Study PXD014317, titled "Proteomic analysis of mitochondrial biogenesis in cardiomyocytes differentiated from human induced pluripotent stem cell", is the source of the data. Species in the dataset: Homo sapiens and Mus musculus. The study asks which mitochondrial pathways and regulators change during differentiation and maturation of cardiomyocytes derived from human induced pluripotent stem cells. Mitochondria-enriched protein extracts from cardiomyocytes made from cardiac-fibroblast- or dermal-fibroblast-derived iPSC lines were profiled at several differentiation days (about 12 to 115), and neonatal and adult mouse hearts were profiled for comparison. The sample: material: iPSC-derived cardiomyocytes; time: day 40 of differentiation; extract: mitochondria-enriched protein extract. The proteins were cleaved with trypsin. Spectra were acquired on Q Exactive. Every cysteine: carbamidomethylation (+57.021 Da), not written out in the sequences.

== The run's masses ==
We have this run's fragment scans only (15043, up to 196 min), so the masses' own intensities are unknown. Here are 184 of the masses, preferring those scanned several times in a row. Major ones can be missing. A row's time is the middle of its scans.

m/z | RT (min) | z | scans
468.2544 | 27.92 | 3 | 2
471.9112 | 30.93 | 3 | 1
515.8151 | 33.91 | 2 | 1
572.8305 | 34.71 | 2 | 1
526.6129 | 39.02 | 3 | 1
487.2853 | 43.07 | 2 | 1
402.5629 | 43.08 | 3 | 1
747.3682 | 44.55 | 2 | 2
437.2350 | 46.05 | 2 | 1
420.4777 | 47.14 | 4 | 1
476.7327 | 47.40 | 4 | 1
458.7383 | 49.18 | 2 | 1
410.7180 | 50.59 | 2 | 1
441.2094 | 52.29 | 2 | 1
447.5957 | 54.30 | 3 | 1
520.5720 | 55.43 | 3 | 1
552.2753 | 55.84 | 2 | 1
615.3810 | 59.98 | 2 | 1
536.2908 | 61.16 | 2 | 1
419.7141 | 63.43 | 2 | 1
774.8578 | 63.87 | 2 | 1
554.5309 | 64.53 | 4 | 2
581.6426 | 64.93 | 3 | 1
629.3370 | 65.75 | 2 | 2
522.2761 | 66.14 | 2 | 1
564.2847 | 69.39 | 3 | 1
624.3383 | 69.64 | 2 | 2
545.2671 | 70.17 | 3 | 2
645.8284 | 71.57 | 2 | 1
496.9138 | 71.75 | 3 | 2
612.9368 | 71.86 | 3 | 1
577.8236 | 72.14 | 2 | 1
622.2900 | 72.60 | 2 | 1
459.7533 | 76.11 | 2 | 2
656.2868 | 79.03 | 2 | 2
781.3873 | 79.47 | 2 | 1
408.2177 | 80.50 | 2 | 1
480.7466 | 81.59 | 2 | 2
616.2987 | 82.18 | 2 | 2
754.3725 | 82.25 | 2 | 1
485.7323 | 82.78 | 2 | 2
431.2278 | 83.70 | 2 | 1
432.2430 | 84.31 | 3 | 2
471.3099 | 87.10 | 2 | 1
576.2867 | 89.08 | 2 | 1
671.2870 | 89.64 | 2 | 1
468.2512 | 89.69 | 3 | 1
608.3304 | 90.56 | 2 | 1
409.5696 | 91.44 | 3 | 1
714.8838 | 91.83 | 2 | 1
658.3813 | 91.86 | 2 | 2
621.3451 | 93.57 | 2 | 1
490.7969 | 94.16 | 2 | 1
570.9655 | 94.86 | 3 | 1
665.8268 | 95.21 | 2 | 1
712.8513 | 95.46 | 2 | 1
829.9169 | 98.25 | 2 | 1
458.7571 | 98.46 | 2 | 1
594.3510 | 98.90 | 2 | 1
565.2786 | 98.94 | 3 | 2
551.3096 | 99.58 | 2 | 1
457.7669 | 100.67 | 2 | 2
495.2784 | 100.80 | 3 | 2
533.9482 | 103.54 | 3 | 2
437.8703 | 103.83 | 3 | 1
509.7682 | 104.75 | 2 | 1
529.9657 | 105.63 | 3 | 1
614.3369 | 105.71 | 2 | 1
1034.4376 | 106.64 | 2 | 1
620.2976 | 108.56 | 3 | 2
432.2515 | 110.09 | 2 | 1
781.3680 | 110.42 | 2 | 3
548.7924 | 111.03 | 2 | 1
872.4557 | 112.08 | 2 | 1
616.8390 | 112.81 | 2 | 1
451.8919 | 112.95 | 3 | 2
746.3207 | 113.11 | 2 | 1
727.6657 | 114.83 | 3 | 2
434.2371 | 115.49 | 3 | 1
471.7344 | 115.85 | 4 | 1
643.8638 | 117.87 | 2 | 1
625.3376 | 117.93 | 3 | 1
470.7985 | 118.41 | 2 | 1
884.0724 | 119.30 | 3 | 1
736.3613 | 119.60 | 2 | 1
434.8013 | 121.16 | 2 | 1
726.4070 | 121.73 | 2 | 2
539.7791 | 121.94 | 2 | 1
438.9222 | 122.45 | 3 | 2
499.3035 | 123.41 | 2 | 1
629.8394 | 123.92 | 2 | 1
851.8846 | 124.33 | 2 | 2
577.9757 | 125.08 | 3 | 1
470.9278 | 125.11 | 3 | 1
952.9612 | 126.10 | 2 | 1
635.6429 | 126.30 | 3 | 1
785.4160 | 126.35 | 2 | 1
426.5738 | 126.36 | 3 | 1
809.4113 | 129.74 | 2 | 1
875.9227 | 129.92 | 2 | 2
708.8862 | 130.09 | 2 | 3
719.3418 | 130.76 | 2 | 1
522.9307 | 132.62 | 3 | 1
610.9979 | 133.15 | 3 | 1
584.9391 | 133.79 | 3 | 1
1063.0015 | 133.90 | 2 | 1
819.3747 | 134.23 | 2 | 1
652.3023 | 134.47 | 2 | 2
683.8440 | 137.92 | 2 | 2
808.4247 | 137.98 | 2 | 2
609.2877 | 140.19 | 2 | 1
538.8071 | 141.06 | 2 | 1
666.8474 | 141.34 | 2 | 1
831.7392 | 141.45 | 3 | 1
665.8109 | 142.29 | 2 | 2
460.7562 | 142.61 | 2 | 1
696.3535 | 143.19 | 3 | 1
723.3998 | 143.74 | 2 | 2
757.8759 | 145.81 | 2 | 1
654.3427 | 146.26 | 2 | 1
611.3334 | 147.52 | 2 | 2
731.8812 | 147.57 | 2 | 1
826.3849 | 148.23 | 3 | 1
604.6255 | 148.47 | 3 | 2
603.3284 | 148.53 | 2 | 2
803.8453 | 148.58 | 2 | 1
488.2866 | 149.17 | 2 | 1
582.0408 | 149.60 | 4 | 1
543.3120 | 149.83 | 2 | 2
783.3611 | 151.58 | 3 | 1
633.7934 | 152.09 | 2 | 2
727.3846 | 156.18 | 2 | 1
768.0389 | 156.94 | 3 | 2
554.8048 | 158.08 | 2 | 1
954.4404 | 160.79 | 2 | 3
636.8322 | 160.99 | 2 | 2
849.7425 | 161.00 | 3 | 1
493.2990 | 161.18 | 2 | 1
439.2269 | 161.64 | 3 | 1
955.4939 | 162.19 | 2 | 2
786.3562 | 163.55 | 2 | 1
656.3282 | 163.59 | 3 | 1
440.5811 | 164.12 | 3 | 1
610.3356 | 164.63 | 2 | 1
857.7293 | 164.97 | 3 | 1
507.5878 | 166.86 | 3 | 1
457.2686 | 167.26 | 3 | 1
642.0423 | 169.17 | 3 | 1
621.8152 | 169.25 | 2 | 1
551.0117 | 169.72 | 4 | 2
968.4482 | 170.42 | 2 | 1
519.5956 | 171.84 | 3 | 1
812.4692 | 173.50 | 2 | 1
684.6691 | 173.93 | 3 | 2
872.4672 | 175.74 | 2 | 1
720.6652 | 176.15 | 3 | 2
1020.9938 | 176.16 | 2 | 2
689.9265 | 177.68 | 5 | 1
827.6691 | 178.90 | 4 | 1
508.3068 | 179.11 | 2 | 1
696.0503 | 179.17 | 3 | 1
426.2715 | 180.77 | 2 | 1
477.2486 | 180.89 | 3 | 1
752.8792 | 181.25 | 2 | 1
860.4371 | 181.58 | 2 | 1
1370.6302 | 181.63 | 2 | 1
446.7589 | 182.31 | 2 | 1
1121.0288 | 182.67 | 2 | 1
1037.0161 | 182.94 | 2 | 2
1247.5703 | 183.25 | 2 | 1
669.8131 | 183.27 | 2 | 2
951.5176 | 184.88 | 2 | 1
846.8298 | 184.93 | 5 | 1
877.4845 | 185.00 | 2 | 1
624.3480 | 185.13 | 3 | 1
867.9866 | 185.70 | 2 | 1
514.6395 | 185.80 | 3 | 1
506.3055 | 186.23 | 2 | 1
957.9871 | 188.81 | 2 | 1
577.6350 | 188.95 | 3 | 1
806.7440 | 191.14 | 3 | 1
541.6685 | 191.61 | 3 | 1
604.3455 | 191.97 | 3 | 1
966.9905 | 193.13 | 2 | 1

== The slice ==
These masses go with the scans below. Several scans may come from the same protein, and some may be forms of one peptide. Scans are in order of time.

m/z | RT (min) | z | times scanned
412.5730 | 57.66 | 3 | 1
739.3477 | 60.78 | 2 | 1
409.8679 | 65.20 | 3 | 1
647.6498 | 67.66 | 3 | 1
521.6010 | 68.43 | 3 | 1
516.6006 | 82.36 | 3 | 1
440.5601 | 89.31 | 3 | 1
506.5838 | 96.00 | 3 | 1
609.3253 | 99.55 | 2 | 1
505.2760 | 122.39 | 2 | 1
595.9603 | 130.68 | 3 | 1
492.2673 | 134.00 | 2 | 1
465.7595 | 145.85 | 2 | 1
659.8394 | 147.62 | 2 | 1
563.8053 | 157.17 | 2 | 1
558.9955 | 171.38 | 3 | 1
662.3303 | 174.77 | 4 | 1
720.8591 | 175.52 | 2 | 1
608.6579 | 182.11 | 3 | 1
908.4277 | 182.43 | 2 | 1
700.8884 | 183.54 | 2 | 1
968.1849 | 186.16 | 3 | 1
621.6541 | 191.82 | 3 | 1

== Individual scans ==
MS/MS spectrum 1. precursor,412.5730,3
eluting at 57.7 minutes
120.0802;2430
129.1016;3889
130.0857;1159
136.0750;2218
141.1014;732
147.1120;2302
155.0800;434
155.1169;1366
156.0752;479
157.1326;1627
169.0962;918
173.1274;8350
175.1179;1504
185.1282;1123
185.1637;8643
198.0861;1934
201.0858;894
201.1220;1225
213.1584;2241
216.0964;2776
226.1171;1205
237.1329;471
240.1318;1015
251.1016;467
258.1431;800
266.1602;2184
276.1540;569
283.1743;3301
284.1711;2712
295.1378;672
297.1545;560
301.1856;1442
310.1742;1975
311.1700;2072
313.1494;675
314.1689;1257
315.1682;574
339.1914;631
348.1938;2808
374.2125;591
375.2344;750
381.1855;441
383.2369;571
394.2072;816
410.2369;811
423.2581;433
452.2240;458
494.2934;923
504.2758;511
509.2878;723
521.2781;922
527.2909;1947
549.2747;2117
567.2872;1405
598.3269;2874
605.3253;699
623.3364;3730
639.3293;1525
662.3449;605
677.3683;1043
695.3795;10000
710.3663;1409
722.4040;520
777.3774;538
Best hit: VIAGSIPAGSVHK, probability 0.99
Peak annotations: 695.3795: y7 | 185.1637: a2 | 129.1016: y1-H2O | 598.3269: y6 | 348.1938: y7^2 | 216.0964: int AGS | 284.1711: y2 | 147.1120: y1 | 213.1584: b2 | 266.1602: y2-H2O | 549.2747: int PAGSVH | 527.2909: y5 | 198.0861: int AGS-H2O | 226.1171: int PAG | 130.0857: y1-NH3 | 677.3683: y7-H2O | 240.1318: int GSI-H2O | 410.2369: b5-H2O | 258.1431: int GSI | 313.1494: int PAGS | 339.1914: y7-H2O^2 | 383.2369: y3 | 381.1855: int GSVH

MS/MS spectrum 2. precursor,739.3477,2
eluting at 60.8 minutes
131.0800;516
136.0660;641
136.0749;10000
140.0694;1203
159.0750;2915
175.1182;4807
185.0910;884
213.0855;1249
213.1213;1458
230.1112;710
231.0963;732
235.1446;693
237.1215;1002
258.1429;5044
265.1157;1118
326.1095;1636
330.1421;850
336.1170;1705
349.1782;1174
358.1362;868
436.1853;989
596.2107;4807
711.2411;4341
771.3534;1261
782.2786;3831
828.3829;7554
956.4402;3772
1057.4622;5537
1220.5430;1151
Best hit: SAVYTQGSTAYSSR, probability 0.99
Peak annotations: 136.0749: immonium Y | 828.3829: y8 | 1057.4622: y10 | 258.1429: b3 | 175.1182: y1 | 956.4402: y9 | 159.0750: b2 | 771.3534: y7 | 349.1782: y3 | 1220.5430: y11 | 265.1157: int YT | 237.1215: int YT-CO | 230.1112: int TQ | 131.0800: a2

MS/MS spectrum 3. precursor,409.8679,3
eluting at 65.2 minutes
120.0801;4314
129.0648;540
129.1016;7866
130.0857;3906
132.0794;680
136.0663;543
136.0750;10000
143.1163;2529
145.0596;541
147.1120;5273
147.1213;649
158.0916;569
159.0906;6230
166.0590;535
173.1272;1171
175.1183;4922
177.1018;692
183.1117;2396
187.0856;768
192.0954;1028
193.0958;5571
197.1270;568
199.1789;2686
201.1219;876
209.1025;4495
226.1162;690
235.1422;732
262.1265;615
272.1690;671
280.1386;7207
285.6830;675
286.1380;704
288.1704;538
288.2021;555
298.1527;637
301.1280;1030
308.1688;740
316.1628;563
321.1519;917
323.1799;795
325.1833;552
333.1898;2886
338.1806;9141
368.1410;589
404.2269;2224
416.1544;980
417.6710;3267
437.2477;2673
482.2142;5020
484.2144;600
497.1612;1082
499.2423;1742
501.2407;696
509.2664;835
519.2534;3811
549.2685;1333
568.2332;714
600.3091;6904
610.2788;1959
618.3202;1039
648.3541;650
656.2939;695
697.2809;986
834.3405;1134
Best hit: AHAMAQVDAWK, probability 0.99
Peak annotations: 129.1016: y1-H2O | 280.1386: b3 | 600.3091: y5-H2O | 159.0906: immonium W | 147.1120: y1 | 482.2142: b5 | 209.1025: b2 | 130.0857: y1-NH3 | 519.2534: y4 | 333.1898: y2 | 404.2269: y3 | 610.2788: b6 | 618.3202: y5 | 286.1380: int VDA | 501.2407: y4-H2O | 262.1265: b3-H2O | 316.1628: y2-NH3

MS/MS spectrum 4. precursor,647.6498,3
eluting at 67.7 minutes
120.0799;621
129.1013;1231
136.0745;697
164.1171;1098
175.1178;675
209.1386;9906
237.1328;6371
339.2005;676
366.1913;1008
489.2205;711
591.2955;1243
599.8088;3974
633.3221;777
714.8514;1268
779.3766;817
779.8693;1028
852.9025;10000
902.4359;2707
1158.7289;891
Best hit: HVFETEPLQASGRPCGR, probability 0.90
Peak annotations: 852.9025: y15^2 | 209.1386: a2 | 237.1328: b2 | 599.8088: y11^2 | 902.4359: y16^2 | 714.8514: y13^2 | 591.2955: y11-NH3^2 | 366.1913: b3-H2O | 779.3766: y14^2 | 489.2205: y4 | 339.2005: int PLQ | 175.1178: y1 | 120.0799: immonium F

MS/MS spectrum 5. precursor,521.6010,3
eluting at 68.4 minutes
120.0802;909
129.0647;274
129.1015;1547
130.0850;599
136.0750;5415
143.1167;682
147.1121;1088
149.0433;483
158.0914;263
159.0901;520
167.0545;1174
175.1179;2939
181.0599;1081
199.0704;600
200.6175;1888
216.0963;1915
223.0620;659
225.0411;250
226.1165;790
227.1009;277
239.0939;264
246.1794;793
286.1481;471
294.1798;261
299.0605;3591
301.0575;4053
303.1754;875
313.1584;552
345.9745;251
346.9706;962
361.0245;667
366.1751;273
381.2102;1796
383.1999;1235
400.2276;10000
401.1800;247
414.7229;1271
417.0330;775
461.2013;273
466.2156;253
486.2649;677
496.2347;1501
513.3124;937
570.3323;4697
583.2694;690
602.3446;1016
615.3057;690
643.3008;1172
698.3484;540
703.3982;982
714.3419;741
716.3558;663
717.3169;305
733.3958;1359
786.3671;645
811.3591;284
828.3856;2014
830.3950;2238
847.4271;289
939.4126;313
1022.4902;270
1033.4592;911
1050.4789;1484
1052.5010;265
Best hit: LTRDETNYGIPQR, probability 0.99
Peak annotations: 400.2276: y3 | 136.0750: immonium Y | 570.3323: y5 | 175.1179: y1 | 830.3950: b7 | 216.0963: int TN | 200.6175: y3^2 | 1050.4789: b9 | 733.3958: y6 | 383.1999: y3-NH3 | 513.3124: y4 | 1033.4592: b9-NH3 | 303.1754: y2 | 226.1165: int PQ | 615.3057: b5 | 486.2649: b4 | 716.3558: b6 | 698.3484: b6-H2O | 286.1481: y2-NH3 | 1022.4902: a9 | 158.0914: y1-NH3

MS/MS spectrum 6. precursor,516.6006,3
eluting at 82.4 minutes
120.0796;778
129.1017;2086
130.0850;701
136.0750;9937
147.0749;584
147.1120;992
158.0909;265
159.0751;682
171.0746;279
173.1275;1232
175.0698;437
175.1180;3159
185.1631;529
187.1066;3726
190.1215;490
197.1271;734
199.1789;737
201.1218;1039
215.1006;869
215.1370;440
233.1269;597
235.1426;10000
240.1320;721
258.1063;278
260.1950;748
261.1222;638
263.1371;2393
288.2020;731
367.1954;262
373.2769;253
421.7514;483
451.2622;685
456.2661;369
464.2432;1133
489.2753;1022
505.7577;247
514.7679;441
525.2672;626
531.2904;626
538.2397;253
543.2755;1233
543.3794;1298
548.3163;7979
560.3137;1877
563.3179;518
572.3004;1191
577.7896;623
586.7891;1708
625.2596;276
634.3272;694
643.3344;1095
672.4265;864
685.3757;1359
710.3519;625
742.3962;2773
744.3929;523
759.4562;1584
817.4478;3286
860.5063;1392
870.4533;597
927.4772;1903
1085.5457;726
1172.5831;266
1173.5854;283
Best hit: YVLSGTGQGHPYIR, probability 0.99
Peak annotations: 235.1426: a2 | 136.0750: immonium Y | 548.3163: y4 | 175.1180: y1 | 742.3962: y6 | 263.1371: b2 | 927.4772: y8 | 586.7891: y11^2 | 685.3757: y5 | 543.2755: y10^2 | 173.1275: int LS-CO | 464.2432: y8^2 | 643.3344: y12^2 | 201.1218: int LS | 288.2020: y2 | 1085.5457: y10 | 634.3272: y12-H2O^2 | 451.2622: y3 | 159.0751: int GT | 261.1222: int PY | 531.2904: y4-NH3 | 577.7896: y11-H2O^2 | 233.1269: int PY-CO | 870.4533: y7 | 514.7679: y9^2 | 1173.5854: y11 isotope | 1172.5831: y11 | 158.0909: y1-NH3 | 505.7577: y9-H2O^2

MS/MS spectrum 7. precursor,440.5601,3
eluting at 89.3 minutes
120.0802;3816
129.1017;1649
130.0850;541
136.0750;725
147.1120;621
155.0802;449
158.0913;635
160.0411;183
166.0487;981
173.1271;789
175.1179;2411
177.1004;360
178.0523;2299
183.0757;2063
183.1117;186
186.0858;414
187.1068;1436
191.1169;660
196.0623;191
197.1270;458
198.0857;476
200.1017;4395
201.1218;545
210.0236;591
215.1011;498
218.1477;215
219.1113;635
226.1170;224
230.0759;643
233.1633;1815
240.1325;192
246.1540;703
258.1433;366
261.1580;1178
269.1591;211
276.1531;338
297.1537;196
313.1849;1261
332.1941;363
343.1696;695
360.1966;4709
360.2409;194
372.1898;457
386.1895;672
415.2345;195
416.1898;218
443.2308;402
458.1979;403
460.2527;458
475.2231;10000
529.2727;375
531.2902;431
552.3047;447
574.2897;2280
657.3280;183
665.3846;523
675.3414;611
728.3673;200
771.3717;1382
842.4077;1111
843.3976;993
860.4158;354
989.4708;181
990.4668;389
Best hit: AQIFANTVDNAR, probability 0.99
Peak annotations: 475.2231: y4 | 360.1966: y3 | 200.1017: b2 | 120.0802: immonium F | 175.1179: y1 | 574.2897: y5 | 183.0757: b2-NH3 | 233.1633: int IF-CO | 187.1068: int VD-CO | 771.3717: y7-H2O | 313.1849: b3 | 261.1580: int IF | 842.4077: y8-H2O | 843.3976: y8-NH3 | 173.1271: int TV-CO | 246.1540: y2 | 343.1696: y3-NH3 | 386.1895: y7-H2O^2 | 191.1169: int FA-CO | 230.0759: int DN | 158.0913: y1-NH3 | 219.1113: int FA | 675.3414: y6 | 201.1218: int TV | 215.1011: int VD | 460.2527: b4 | 531.2902: b5 | 186.0858: int AN | 458.1979: y4-NH3 | 443.2308: b4-NH3 | 990.4668: y9-NH3 | 332.1941: int IFA | 860.4158: y8 | 728.3673: b7-H2O | 183.1117: int TV-H2O | 657.3280: y6-H2O | 989.4708: y9-H2O

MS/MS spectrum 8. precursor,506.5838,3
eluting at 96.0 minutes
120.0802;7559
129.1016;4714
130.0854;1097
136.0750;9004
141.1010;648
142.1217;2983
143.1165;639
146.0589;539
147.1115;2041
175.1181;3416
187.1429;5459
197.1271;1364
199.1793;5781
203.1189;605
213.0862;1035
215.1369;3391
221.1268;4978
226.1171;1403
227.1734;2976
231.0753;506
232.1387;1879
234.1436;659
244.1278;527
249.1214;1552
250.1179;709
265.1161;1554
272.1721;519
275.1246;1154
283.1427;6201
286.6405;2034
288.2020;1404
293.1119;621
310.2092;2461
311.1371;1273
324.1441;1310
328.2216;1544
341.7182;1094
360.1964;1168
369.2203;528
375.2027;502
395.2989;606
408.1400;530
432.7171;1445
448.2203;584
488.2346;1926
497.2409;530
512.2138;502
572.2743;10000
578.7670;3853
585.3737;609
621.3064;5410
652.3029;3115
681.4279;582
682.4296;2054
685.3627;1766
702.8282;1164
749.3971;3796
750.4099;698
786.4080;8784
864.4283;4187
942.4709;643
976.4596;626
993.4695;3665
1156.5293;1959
Best hit: ITFYEDKNFQGR, probability 0.99
Peak annotations: 136.0750: immonium Y | 120.0802: immonium F | 283.1427: int FY-CO | 187.1429: a2 | 621.3064: y5 | 221.1268: int TF-CO | 864.4283: y7 | 578.7670: y9^2 | 749.3971: y6 | 993.4695: y8 | 175.1181: y1 | 215.1369: b2 | 652.3029: y10^2 | 1156.5293: y9 | 488.2346: y8-H2O^2 | 232.1387: y2 | 265.1161: int YE-CO | 249.1214: int TF | 432.7171: y7^2 | 197.1271: b2-H2O | 311.1371: int FY | 360.1964: y3 | 702.8282: y11^2 | 293.1119: int YE | 408.1400: int YED | 497.2409: y8^2 | 244.1278: int DK | 375.2027: y6^2

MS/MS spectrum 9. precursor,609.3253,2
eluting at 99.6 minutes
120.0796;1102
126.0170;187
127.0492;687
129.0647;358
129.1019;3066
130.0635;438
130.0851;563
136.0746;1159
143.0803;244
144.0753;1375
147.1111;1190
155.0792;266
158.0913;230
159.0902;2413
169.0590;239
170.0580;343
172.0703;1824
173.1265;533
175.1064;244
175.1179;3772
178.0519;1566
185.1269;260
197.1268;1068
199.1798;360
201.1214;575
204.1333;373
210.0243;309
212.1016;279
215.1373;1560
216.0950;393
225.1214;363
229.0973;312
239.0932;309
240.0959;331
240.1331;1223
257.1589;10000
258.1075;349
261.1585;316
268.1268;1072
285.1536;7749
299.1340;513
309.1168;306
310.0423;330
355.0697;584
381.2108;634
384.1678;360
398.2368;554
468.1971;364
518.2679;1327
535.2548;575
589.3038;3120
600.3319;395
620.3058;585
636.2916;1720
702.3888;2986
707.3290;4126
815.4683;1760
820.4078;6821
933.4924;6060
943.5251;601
Best hit: GNLLLQAWM[+15.9949]R, probability 0.95
Peak annotations: 257.1589: a3 | 285.1536: b3 | 820.4078: y6 | 933.4924: y7 | 707.3290: y5 | 175.1179: y1 | 159.0902: immonium W | 172.0703: b2 | 144.0753: a2 | 268.1268: b3-NH3 | 381.2108: b4-NH3 | 398.2368: b4 | 158.0913: y1-NH3

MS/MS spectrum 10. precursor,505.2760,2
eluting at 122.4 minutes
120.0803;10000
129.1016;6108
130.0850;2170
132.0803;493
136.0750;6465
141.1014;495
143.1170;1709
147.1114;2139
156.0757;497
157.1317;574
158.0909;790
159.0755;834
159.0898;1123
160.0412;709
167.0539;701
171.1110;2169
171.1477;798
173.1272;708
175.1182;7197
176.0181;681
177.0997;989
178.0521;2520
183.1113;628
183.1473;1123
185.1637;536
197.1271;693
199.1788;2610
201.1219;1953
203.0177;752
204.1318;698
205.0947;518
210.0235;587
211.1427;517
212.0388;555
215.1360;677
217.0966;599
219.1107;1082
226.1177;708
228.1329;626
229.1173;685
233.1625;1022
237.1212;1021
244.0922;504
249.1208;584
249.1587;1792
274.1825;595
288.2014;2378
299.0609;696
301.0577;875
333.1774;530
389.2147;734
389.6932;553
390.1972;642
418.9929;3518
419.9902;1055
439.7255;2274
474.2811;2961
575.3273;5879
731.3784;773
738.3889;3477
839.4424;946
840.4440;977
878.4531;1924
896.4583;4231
Best hit: LGTYTWIR, probability 0.99
Peak annotations: 175.1182: y1 | 136.0750: immonium Y | 575.3273: y4 | 896.4583: y7 | 738.3889: y5 | 474.2811: y3 | 288.2014: y2 | 439.7255: y7-H2O^2 | 171.1110: b2 | 878.4531: y7-H2O | 143.1170: a2 | 159.0898: immonium W | 840.4440: y6 isotope | 839.4424: y6 | 159.0755: int GT | 158.0909: y1-NH3

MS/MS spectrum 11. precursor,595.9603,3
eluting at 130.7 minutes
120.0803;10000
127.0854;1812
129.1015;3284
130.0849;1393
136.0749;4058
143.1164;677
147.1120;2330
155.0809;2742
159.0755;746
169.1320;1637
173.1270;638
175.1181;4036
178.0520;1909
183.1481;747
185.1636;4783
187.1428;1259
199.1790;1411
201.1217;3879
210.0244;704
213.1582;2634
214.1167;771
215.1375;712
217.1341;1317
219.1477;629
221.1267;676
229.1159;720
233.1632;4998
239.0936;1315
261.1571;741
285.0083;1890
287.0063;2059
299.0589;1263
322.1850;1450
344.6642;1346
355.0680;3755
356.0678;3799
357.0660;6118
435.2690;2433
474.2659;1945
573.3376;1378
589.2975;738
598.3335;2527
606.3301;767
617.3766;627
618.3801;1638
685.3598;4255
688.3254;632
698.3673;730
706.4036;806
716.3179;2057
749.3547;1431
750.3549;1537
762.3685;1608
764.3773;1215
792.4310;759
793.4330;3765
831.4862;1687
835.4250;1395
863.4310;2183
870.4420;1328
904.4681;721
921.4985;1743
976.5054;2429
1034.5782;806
Best hit: FTCHGLVTGQSYIFR, probability 0.99
Peak annotations: 120.0803: immonium F | 685.3598: y5 | 136.0749: immonium Y | 175.1181: y1 | 598.3335: y4 | 435.2690: y3 | 716.3179: b6 | 322.1850: y2 | 870.4420: y7 | 221.1267: a2

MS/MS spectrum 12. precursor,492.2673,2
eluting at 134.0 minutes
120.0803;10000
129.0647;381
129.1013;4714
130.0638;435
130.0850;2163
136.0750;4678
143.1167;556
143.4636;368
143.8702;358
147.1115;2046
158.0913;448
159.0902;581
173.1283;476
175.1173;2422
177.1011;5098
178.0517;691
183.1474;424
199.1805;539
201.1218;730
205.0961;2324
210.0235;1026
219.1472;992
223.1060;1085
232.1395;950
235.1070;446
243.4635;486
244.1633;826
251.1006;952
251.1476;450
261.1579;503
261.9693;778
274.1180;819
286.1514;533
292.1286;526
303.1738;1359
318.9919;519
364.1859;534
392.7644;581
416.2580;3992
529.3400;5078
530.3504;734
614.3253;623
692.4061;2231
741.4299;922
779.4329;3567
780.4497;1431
Best hit: GFSYLLAGR, probability 0.99
Peak annotations: 120.0803: immonium F | 177.1011: a2 | 529.3400: y5 | 136.0750: immonium Y | 416.2580: y4 | 779.4329: y7 | 175.1173: y1 | 205.0961: b2 | 692.4061: y6 | 303.1738: y3 | 223.1060: int SY-CO | 251.1006: int SY | 232.1395: y2 | 274.1180: b3-H2O | 364.1859: int SYL | 286.1514: y3-NH3 | 292.1286: b3 | 158.0913: y1-NH3 | 235.1070: int FS | 129.0647: int AG

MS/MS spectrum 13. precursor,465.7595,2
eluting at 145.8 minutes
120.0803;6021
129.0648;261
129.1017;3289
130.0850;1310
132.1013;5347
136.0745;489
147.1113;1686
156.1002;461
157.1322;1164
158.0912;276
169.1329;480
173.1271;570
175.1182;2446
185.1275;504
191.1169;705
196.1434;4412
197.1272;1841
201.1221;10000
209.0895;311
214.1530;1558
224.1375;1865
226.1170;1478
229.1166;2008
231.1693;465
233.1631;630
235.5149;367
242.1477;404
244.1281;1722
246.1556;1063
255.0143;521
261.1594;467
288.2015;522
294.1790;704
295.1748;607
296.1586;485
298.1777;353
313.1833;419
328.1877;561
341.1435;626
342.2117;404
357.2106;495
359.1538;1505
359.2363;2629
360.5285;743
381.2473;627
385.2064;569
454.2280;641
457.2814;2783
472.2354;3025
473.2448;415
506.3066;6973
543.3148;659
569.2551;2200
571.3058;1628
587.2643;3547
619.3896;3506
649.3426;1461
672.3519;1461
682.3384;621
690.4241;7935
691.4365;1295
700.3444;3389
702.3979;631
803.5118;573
Best hit: DIDKDLVI, probability 0.90; alternatively DIKDDLVI, probability 0.05
The order of two neighbouring residues is in doubt.
Peak annotations under the best match: 201.1221: a2 | 132.1013: y1 | 587.2643: b5 | 700.3444: b6 | 472.2354: b4 | 569.2551: b5-H2O | 229.1166: b2 | 359.1538: int DKD | 672.3519: a6 | 454.2280: b4-H2O | 702.3979: y6 | 682.3384: b6-H2O | 357.2106: int IDK | 231.1693: y2

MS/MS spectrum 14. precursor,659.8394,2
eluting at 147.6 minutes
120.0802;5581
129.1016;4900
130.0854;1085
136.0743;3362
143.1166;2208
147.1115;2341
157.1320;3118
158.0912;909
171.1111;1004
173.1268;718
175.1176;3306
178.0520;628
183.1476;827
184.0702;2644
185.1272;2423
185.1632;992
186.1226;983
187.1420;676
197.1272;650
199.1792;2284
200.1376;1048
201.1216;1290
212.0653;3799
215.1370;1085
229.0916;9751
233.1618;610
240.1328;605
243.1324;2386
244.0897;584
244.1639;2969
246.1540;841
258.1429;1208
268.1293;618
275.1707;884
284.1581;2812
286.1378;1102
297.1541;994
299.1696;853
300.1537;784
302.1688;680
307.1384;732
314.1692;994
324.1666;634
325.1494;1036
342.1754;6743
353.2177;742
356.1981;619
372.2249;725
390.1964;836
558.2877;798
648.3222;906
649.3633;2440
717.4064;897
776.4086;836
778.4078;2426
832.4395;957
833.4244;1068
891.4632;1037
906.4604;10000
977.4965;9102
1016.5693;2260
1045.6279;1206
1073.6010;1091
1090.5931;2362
Best hit: NNLAGAEE[+14.0157]LFAR, probability 0.85; alternatively another sequence or form, probability 0.15
Peak annotations: 906.4604: y8 | 229.0916: b2 | 977.4965: y9 | 342.1754: b3 | 120.0802: immonium F | 212.0653: b2-NH3 | 175.1176: y1 | 157.1320: int LA-CO | 649.3633: y5 | 778.4078: y6 | 185.1272: int LA | 1090.5931: y10 | 325.1494: b3-NH3 | 158.0912: y1-NH3 | 299.1696: int NLA | 246.1540: y2 | 324.1666: b3-H2O

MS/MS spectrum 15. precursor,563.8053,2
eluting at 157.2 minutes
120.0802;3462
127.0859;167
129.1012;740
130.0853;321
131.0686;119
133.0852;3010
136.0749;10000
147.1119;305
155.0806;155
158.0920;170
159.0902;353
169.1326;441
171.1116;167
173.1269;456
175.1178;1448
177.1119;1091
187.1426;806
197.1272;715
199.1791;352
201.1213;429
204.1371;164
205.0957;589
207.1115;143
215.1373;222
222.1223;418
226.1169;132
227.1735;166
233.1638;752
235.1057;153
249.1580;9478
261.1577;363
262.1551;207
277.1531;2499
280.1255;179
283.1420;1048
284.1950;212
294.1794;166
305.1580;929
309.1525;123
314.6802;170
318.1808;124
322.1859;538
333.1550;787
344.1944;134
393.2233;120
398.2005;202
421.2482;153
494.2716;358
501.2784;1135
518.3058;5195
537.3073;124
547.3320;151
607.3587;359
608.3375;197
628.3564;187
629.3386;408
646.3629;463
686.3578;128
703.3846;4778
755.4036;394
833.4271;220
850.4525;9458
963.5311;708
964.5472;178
Best hit: YLFGQPVFR, probability 0.99
Peak annotations: 136.0749: immonium Y | 249.1580: a2 | 850.4525: y7 | 518.3058: y4 | 703.3846: y6 | 120.0802: immonium F | 277.1531: b2 | 175.1178: y1 | 501.2784: y4-NH3 | 305.1580: y2-NH3 | 333.1550: int FGQ | 233.1638: int LF-CO | 197.1272: int PV | 963.5311: y8 | 205.0957: int FG | 322.1859: y2 | 646.3629: y5 | 169.1326: int PV-CO | 629.3386: y5-NH3 | 261.1577: int LF | 833.4271: y7-NH3 | 158.0920: y1-NH3 | 344.1944: int PVF | 226.1169: int QP | 686.3578: y6-NH3 | 318.1808: int LFG

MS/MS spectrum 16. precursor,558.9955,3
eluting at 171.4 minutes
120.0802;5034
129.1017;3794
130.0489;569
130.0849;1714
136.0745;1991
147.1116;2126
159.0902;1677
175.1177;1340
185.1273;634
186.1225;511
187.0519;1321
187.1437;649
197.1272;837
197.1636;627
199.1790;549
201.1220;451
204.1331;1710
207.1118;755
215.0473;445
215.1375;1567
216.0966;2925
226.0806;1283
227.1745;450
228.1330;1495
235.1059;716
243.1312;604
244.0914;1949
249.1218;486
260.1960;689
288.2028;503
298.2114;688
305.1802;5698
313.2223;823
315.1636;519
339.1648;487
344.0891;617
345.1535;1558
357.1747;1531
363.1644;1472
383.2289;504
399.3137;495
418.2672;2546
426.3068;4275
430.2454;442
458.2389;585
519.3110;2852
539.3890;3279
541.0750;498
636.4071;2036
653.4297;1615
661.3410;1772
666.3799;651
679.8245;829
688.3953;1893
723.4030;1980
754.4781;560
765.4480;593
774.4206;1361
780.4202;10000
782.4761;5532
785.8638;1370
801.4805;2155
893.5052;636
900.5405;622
Best hit: KALLLNELGGFTITGK, probability 0.50; alternatively KALLLNELGGFTLTGK, probability 0.50
The I/L forms fit the peaks equally well.
Peak annotations under the best match: 780.4202: y8 | 305.1802: y3 | 782.4761: b7 | 120.0802: immonium F | 426.3068: b4 | 129.1017: y1-H2O | 539.3890: b5 | 216.0966: int NE-CO | 519.3110: y5 | 418.2672: y4 | 147.1116: y1 | 636.4071: b6-NH3 | 723.4030: y7 | 244.0914: int NE | 130.0849: y1-NH3 | 204.1331: y2 | 653.4297: b6 | 215.1375: int TI | 357.1747: int LNE | 228.1330: int LN | 363.1644: int GGFT | 226.0806: int NE-H2O | 197.1272: int TI-H2O | 313.2223: b3 | 298.2114: int ALL | 666.3799: y6 | 187.1437: int TI-CO | 893.5052: y9 | 185.1273: int AL | 243.1312: int EL | 765.4480: b7-NH3 | 754.4781: a7 | 199.1790: int LL-CO | 186.1225: y2-H2O | 383.2289: b7-NH3^2 | 339.1648: int LNE-H2O | 249.1218: int FT | 201.1220: y4-NH3^2 | 227.1745: int LL

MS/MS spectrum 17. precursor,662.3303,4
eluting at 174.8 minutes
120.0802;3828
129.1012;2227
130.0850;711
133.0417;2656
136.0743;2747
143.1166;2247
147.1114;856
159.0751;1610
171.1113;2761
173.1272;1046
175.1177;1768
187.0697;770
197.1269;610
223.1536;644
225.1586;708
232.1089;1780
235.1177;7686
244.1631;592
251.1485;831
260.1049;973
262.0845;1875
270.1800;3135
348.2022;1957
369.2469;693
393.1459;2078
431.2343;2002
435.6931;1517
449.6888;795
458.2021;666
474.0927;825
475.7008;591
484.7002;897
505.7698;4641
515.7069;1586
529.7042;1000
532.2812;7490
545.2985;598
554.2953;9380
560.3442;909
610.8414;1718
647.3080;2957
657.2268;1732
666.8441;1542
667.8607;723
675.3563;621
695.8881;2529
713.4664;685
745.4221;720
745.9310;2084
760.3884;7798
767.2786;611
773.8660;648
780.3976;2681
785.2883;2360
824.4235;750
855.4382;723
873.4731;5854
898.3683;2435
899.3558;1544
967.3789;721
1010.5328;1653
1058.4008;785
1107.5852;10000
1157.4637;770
Best hit: TCEEHQLCVVAVLPHILDTGAAGR, probability 0.99
Peak annotations: 1107.5852: y11 | 554.2953: y11^2 | 760.3884: y8 | 235.1177: int PH | 532.2812: y6 | 873.4731: y9 | 505.7698: y10^2 | 270.1800: int VVA | 647.3080: y7 | 171.1113: int VA | 133.0417: immonium C(cam) | 695.8881: y14^2 | 898.3683: b7 | 785.2883: b6 | 143.1166: int VA-CO | 393.1459: b6^2 | 431.2343: y5 | 348.2022: int LPH | 262.0845: b2 | 232.1089: int CV-CO | 175.1177: y1 | 657.2268: b5 | 610.8414: y12^2 | 1010.5328: y10 | 159.0751: int TG | 529.7042: b8^2 | 260.1049: int CV | 251.1485: int HI | 449.6888: b7^2 | 1058.4008: b8 | 1157.4637: b9 | 745.4221: y15^2 | 369.2469: int VVAV | 223.1536: int HI-CO | 767.2786: b6-H2O

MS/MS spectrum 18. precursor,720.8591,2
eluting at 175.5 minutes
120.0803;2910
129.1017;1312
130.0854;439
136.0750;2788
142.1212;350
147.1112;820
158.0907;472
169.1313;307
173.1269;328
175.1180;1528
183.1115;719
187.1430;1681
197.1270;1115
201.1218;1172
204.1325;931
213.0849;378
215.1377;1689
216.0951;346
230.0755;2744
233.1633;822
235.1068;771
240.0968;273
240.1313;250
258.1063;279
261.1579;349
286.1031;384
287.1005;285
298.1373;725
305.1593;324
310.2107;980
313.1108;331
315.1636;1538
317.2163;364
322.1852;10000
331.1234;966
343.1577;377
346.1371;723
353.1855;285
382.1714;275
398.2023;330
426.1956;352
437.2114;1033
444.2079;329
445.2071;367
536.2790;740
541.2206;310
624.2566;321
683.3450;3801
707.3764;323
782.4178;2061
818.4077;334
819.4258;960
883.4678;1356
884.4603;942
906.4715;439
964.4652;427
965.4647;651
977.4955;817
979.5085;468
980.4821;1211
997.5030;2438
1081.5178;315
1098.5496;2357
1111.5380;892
Best hit: GGDLTNTVFVDFR, probability 0.99
Peak annotations: 322.1852: y2 | 683.3450: y5 | 120.0803: immonium F | 230.0755: b3 | 997.5030: y8 | 1098.5496: y9 | 782.4178: y6 | 215.1377: int LT | 187.1430: int LT-CO | 315.1636: a4 | 175.1180: y1 | 883.4678: y7 | 980.4821: y8-NH3 | 201.1218: int TV | 197.1270: int LT-H2O | 437.2114: y3 | 536.2790: y4 | 183.1115: int TV-H2O | 158.0907: y1-NH3 | 343.1577: b4 | 426.1956: b5-H2O | 216.0951: int TN | 444.2079: b5 | 173.1269: int TV-CO | 305.1593: y2-NH3 | 1081.5178: y9-NH3 | 541.2206: b6-NH3

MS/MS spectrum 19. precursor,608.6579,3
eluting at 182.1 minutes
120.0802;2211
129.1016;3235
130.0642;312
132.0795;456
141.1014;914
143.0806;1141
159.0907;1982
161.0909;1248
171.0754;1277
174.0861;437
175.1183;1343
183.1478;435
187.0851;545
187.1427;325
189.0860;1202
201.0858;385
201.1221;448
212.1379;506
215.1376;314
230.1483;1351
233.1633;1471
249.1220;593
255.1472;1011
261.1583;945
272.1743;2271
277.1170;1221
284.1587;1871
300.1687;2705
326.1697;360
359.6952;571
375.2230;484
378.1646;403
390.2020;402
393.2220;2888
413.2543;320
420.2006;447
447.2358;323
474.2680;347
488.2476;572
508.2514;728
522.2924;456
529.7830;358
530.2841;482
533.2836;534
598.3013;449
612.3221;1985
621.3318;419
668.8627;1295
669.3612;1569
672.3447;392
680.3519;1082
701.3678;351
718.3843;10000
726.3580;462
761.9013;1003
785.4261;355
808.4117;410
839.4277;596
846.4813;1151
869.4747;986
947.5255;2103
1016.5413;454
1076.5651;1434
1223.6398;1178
Best hit: STLWLFETKPLDAFR, probability 0.99
Peak annotations: 718.3843: y6 | 393.2220: y3 | 300.1687: int LW | 272.1743: int LW-CO | 120.0802: immonium F | 947.5255: y8 | 612.3221: y10^2 | 159.0907: immonium W | 284.1587: b3-H2O | 669.3612: y11^2 isotope | 233.1633: int LF-CO | 1076.5651: y9 | 230.1483: int TK | 175.1183: y1 | 668.8627: y11^2 | 171.0754: b2-H2O | 161.0909: a2 | 277.1170: int FE | 189.0860: b2 | 1223.6398: y10 | 846.4813: y7 | 761.9013: y12^2 | 261.1583: int LF | 508.2514: y4 | 249.1220: int FE-CO | 488.2476: b4 | 359.6952: y6^2 | 212.1379: int TK-H2O | 621.3318: y5 | 378.1646: int FET | 390.2020: int LFE | 326.1697: int PLD | 529.7830: y9-H2O^2 | 474.2680: y8^2 | 187.1427: int TL-CO | 447.2358: int WLF | 413.2543: int LWL | 215.1376: int TL

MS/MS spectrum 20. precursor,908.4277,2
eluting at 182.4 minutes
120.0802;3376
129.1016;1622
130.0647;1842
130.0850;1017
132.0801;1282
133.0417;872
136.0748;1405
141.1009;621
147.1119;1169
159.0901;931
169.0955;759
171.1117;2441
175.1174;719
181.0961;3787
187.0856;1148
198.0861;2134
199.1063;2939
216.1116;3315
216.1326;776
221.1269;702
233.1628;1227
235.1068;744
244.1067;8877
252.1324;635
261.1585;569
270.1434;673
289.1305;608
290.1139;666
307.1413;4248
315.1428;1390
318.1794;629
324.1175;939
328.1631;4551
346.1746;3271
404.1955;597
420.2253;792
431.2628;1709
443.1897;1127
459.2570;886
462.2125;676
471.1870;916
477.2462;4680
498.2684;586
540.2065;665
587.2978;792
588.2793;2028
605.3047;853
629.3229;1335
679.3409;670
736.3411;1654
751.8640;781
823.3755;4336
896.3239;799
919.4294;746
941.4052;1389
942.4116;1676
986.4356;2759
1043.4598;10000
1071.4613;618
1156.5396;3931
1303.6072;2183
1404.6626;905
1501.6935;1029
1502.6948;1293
Best hit: GWAPTFLGYSMQGLCK, probability 0.99
Peak annotations: 1043.4598: y9 | 244.1067: b2 | 477.2462: y4 | 328.1631: int PTF-H2O | 823.3755: y7 | 307.1413: y2 | 1156.5396: y10 | 181.0961: int PT-H2O | 120.0802: immonium F | 216.1116: a2 | 346.1746: int PTF | 199.1063: int PT | 986.4356: y8 | 171.1117: int LG | 1303.6072: y11 | 588.2793: y5-NH3 | 736.3411: y6 | 129.1016: y1-H2O | 136.0748: immonium Y | 315.1428: b3 | 233.1628: int FL-CO | 147.1119: y1 | 130.0850: y1-NH3 | 159.0901: immonium W | 1404.6626: y12 | 459.2570: int PTFL | 133.0417: immonium C(cam) | 605.3047: y5 | 420.2253: y3 | 169.0955: int AP | 270.1434: int APT | 679.3409: int PTFLGY | 290.1139: y2-NH3 | 252.1324: int APT-H2O | 318.1794: int FLG | 141.1009: int AP-CO | 289.1305: y2-H2O | 261.1585: int FL

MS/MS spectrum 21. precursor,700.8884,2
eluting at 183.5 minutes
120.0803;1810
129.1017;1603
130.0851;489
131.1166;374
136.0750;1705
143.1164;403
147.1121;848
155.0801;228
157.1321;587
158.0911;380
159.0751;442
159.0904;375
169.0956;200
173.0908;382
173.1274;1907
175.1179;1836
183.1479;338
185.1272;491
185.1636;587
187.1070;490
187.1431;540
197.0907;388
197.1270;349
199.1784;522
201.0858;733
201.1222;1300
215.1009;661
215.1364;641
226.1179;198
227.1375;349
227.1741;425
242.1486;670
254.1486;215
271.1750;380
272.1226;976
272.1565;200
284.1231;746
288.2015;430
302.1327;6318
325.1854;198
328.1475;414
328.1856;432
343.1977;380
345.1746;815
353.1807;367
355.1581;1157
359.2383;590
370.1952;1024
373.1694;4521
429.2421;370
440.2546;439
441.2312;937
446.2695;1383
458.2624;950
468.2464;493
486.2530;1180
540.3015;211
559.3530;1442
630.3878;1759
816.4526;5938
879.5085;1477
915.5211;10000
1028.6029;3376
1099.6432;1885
Best hit: TGE[+14.0157]AIVDAALSALR, probability 0.85; alternatively another sequence or form, probability 0.15
Peak annotations: 915.5211: y9 | 302.1327: b3 | 816.4526: y8 | 373.1694: b4 | 1028.6029: y10 | 173.1274: int LS-CO | 1099.6432: y11 | 175.1179: y1 | 630.3878: y6 | 559.3530: y5 | 446.2695: y4 | 201.1222: int LS | 486.2530: b5 | 355.1581: b4-H2O | 272.1226: int GE[+14.0157]A | 458.2624: y9^2 | 345.1746: a4 | 284.1231: b3-H2O | 201.0858: int GE[+14.0157] | 215.1009: int E[+14.0157]A | 359.2383: y3 | 157.1321: int AI-CO | 468.2464: b5-H2O | 185.1272: int AI | 187.1070: int E[+14.0157]A-CO | 159.0751: b2 | 328.1856: int E[+14.0157]AI | 288.2015: y2 | 197.0907: int E[+14.0157]A-H2O | 173.0908: int GE[+14.0157]-CO | 158.0911: y1-NH3 | 343.1977: int AALS | 271.1750: y2-NH3 | 429.2421: y4-NH3 | 254.1486: int ALS-H2O | 272.1565: int ALS

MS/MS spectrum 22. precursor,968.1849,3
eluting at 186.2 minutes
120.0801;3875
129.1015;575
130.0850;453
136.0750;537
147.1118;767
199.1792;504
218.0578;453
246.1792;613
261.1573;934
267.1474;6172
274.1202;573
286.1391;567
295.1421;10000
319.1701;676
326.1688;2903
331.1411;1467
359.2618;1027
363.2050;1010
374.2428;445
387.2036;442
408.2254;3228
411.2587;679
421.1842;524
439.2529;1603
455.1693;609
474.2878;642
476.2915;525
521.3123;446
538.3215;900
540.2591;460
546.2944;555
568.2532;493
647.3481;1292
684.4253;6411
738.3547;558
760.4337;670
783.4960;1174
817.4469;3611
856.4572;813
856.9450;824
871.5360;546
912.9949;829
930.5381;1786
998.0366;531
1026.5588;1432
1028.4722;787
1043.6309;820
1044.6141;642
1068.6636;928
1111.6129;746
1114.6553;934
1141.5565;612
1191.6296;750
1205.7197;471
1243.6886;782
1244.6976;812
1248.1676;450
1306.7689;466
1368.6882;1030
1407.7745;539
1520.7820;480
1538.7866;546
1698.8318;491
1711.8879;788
Best hit: FFILCGLGGIISCGTTHTALVPLDLVK, probability 0.99
Peak annotations: 295.1421: b2 | 684.4253: y6 | 267.1474: a2 | 120.0801: immonium F | 408.2254: b3 | 326.1688: int PLD | 439.2529: int PLDL | 331.1411: int LCG | 1026.5588: y20^2 | 783.4960: y7 | 359.2618: y3 | 261.1573: int FI | 1068.6636: y10 | 538.3215: int PLDLV | 912.9949: y17^2 | 856.4572: y16^2 | 1711.8879: y16 | 147.1118: y1 | 1191.6296: y23^2 | 1111.6129: y22^2 | 474.2878: y4 | 246.1792: y2 | 129.1015: y1-H2O | 274.1202: int LC | 738.3547: b6 | 998.0366: y19^2 | 1205.7197: y11 | 1306.7689: y12 | 130.0850: y1-NH3 | 218.0578: int CG | 1248.1676: y24^2 | 521.3123: b4 | 374.2428: int FIL | 387.2036: int ILC

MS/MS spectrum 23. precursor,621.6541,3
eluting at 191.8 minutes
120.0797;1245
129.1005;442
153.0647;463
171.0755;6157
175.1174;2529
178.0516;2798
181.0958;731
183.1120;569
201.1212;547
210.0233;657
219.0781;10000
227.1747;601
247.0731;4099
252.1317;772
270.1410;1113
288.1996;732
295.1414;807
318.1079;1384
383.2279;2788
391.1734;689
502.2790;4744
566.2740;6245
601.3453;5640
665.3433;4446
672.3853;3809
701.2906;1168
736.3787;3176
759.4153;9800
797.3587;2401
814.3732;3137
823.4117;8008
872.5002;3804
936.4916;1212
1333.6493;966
Best hit: DMANPTALLLSAVMM[+15.9949]LR, probability 0.60; alternatively DMANPTALLLSAVM[+15.9949]MLR, probability 0.40
The site of the modification is ambiguous.
Peak annotations under the best match: 219.0781: a2 | 759.4153: y7-CH4SO | 823.4117: y7 | 566.2740: y4 | 601.3453: y5-CH4SO | 502.2790: y4-CH4SO | 665.3433: y5 | 247.0731: b2 | 672.3853: y6-CH4SO | 872.5002: y8-CH4SO | 736.3787: y6 | 814.3732: b8 | 383.2279: int PTAL | 175.1174: y1 | 318.1079: b3 | 936.4916: y8 | 701.2906: b7 | 270.1410: int PTA | 252.1317: int PTA-H2O | 288.1996: y2 | 227.1747: int LL | 183.1120: int LS-H2O | 201.1212: int LS

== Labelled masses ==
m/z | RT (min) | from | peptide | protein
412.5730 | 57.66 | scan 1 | VIAGSIPAGSVHK | XIRP1
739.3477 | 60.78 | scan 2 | SAVYTQGSTAYSSR | MYOM1
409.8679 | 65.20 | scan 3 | AHAMAQVDAWK | ACOT1 (or a close relative)
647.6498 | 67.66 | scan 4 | HVFETEPLQASGRPCGR | XIRP1
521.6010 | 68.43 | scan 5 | LTRDETNYGIPQR | RACK1
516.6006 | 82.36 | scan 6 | YVLSGTGQGHPYIR | XIRP1
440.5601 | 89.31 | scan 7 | AQIFANTVDNAR | KRT18 (or a close relative)
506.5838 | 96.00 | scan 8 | ITFYEDKNFQGR | CRYGS
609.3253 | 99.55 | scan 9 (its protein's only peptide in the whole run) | GNLLLQAWM[+15.9949]R | CDRT15 (rests on one peptide)
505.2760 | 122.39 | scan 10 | LGTYTWIR | OBSCN
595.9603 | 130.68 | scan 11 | FTCHGLVTGQSYIFR | MYOM1
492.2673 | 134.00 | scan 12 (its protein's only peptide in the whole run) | GFSYLLAGR | PEX16 (rests on one peptide)
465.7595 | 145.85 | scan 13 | DIDKDLVI | SPARC
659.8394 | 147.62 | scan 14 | NNLAGAEE[+14.0157]LFAR | CLTC
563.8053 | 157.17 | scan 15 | YLFGQPVFR | SLC8A1
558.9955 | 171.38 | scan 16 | KALLLNELGGFTITGK (I or L uncertain) | SLC8A1
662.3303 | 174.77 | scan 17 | TCEEHQLCVVAVLPHILDTGAAGR | PDIA6
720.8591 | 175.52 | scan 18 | GGDLTNTVFVDFR | SLC8A1
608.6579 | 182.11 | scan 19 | STLWLFETKPLDAFR | XIRP1
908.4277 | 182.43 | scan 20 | GWAPTFLGYSMQGLCK | SLC25A3
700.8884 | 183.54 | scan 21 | TGE[+14.0157]AIVDAALSALR | PDIA6
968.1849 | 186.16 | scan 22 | FFILCGLGGIISCGTTHTALVPLDLVK | SLC25A3
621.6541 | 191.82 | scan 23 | DMANPTALLLSAVMM[+15.9949]LR (site uncertain) | IDH3A

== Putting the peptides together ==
- Scans 1, 4, 6 and 19: 4 peptides of Xin actin-binding repeat-containing protein 1 (XIRP1, Q702N8). These scans cover residues 380-394, 661-677, 715-727 and 805-818 of its 1843 residues.
- Scans 2 and 11: 2 peptides of Myomesin-1 (MYOM1, P52179). These scans cover residues 36-49 and 796-810 of its 1685 residues.
- Scans 15, 16 and 18: 3 peptides of Sodium/calcium exchanger 1 (SLC8A1, P32418). These scans cover residues 433-445 and 638-662 of its 973 residues.
- Scans 17 and 21: 2 peptides of Protein disulfide-isomerase A6 (PDIA6, Q15084). These scans cover residues 119-132 and 290-313 of its 440 residues.
- Scans 20 and 22: 2 peptides of Solute carrier family 25 member 3 (SLC25A3, Q00325). These scans cover residues 64-90 and 122-137 of its 362 residues.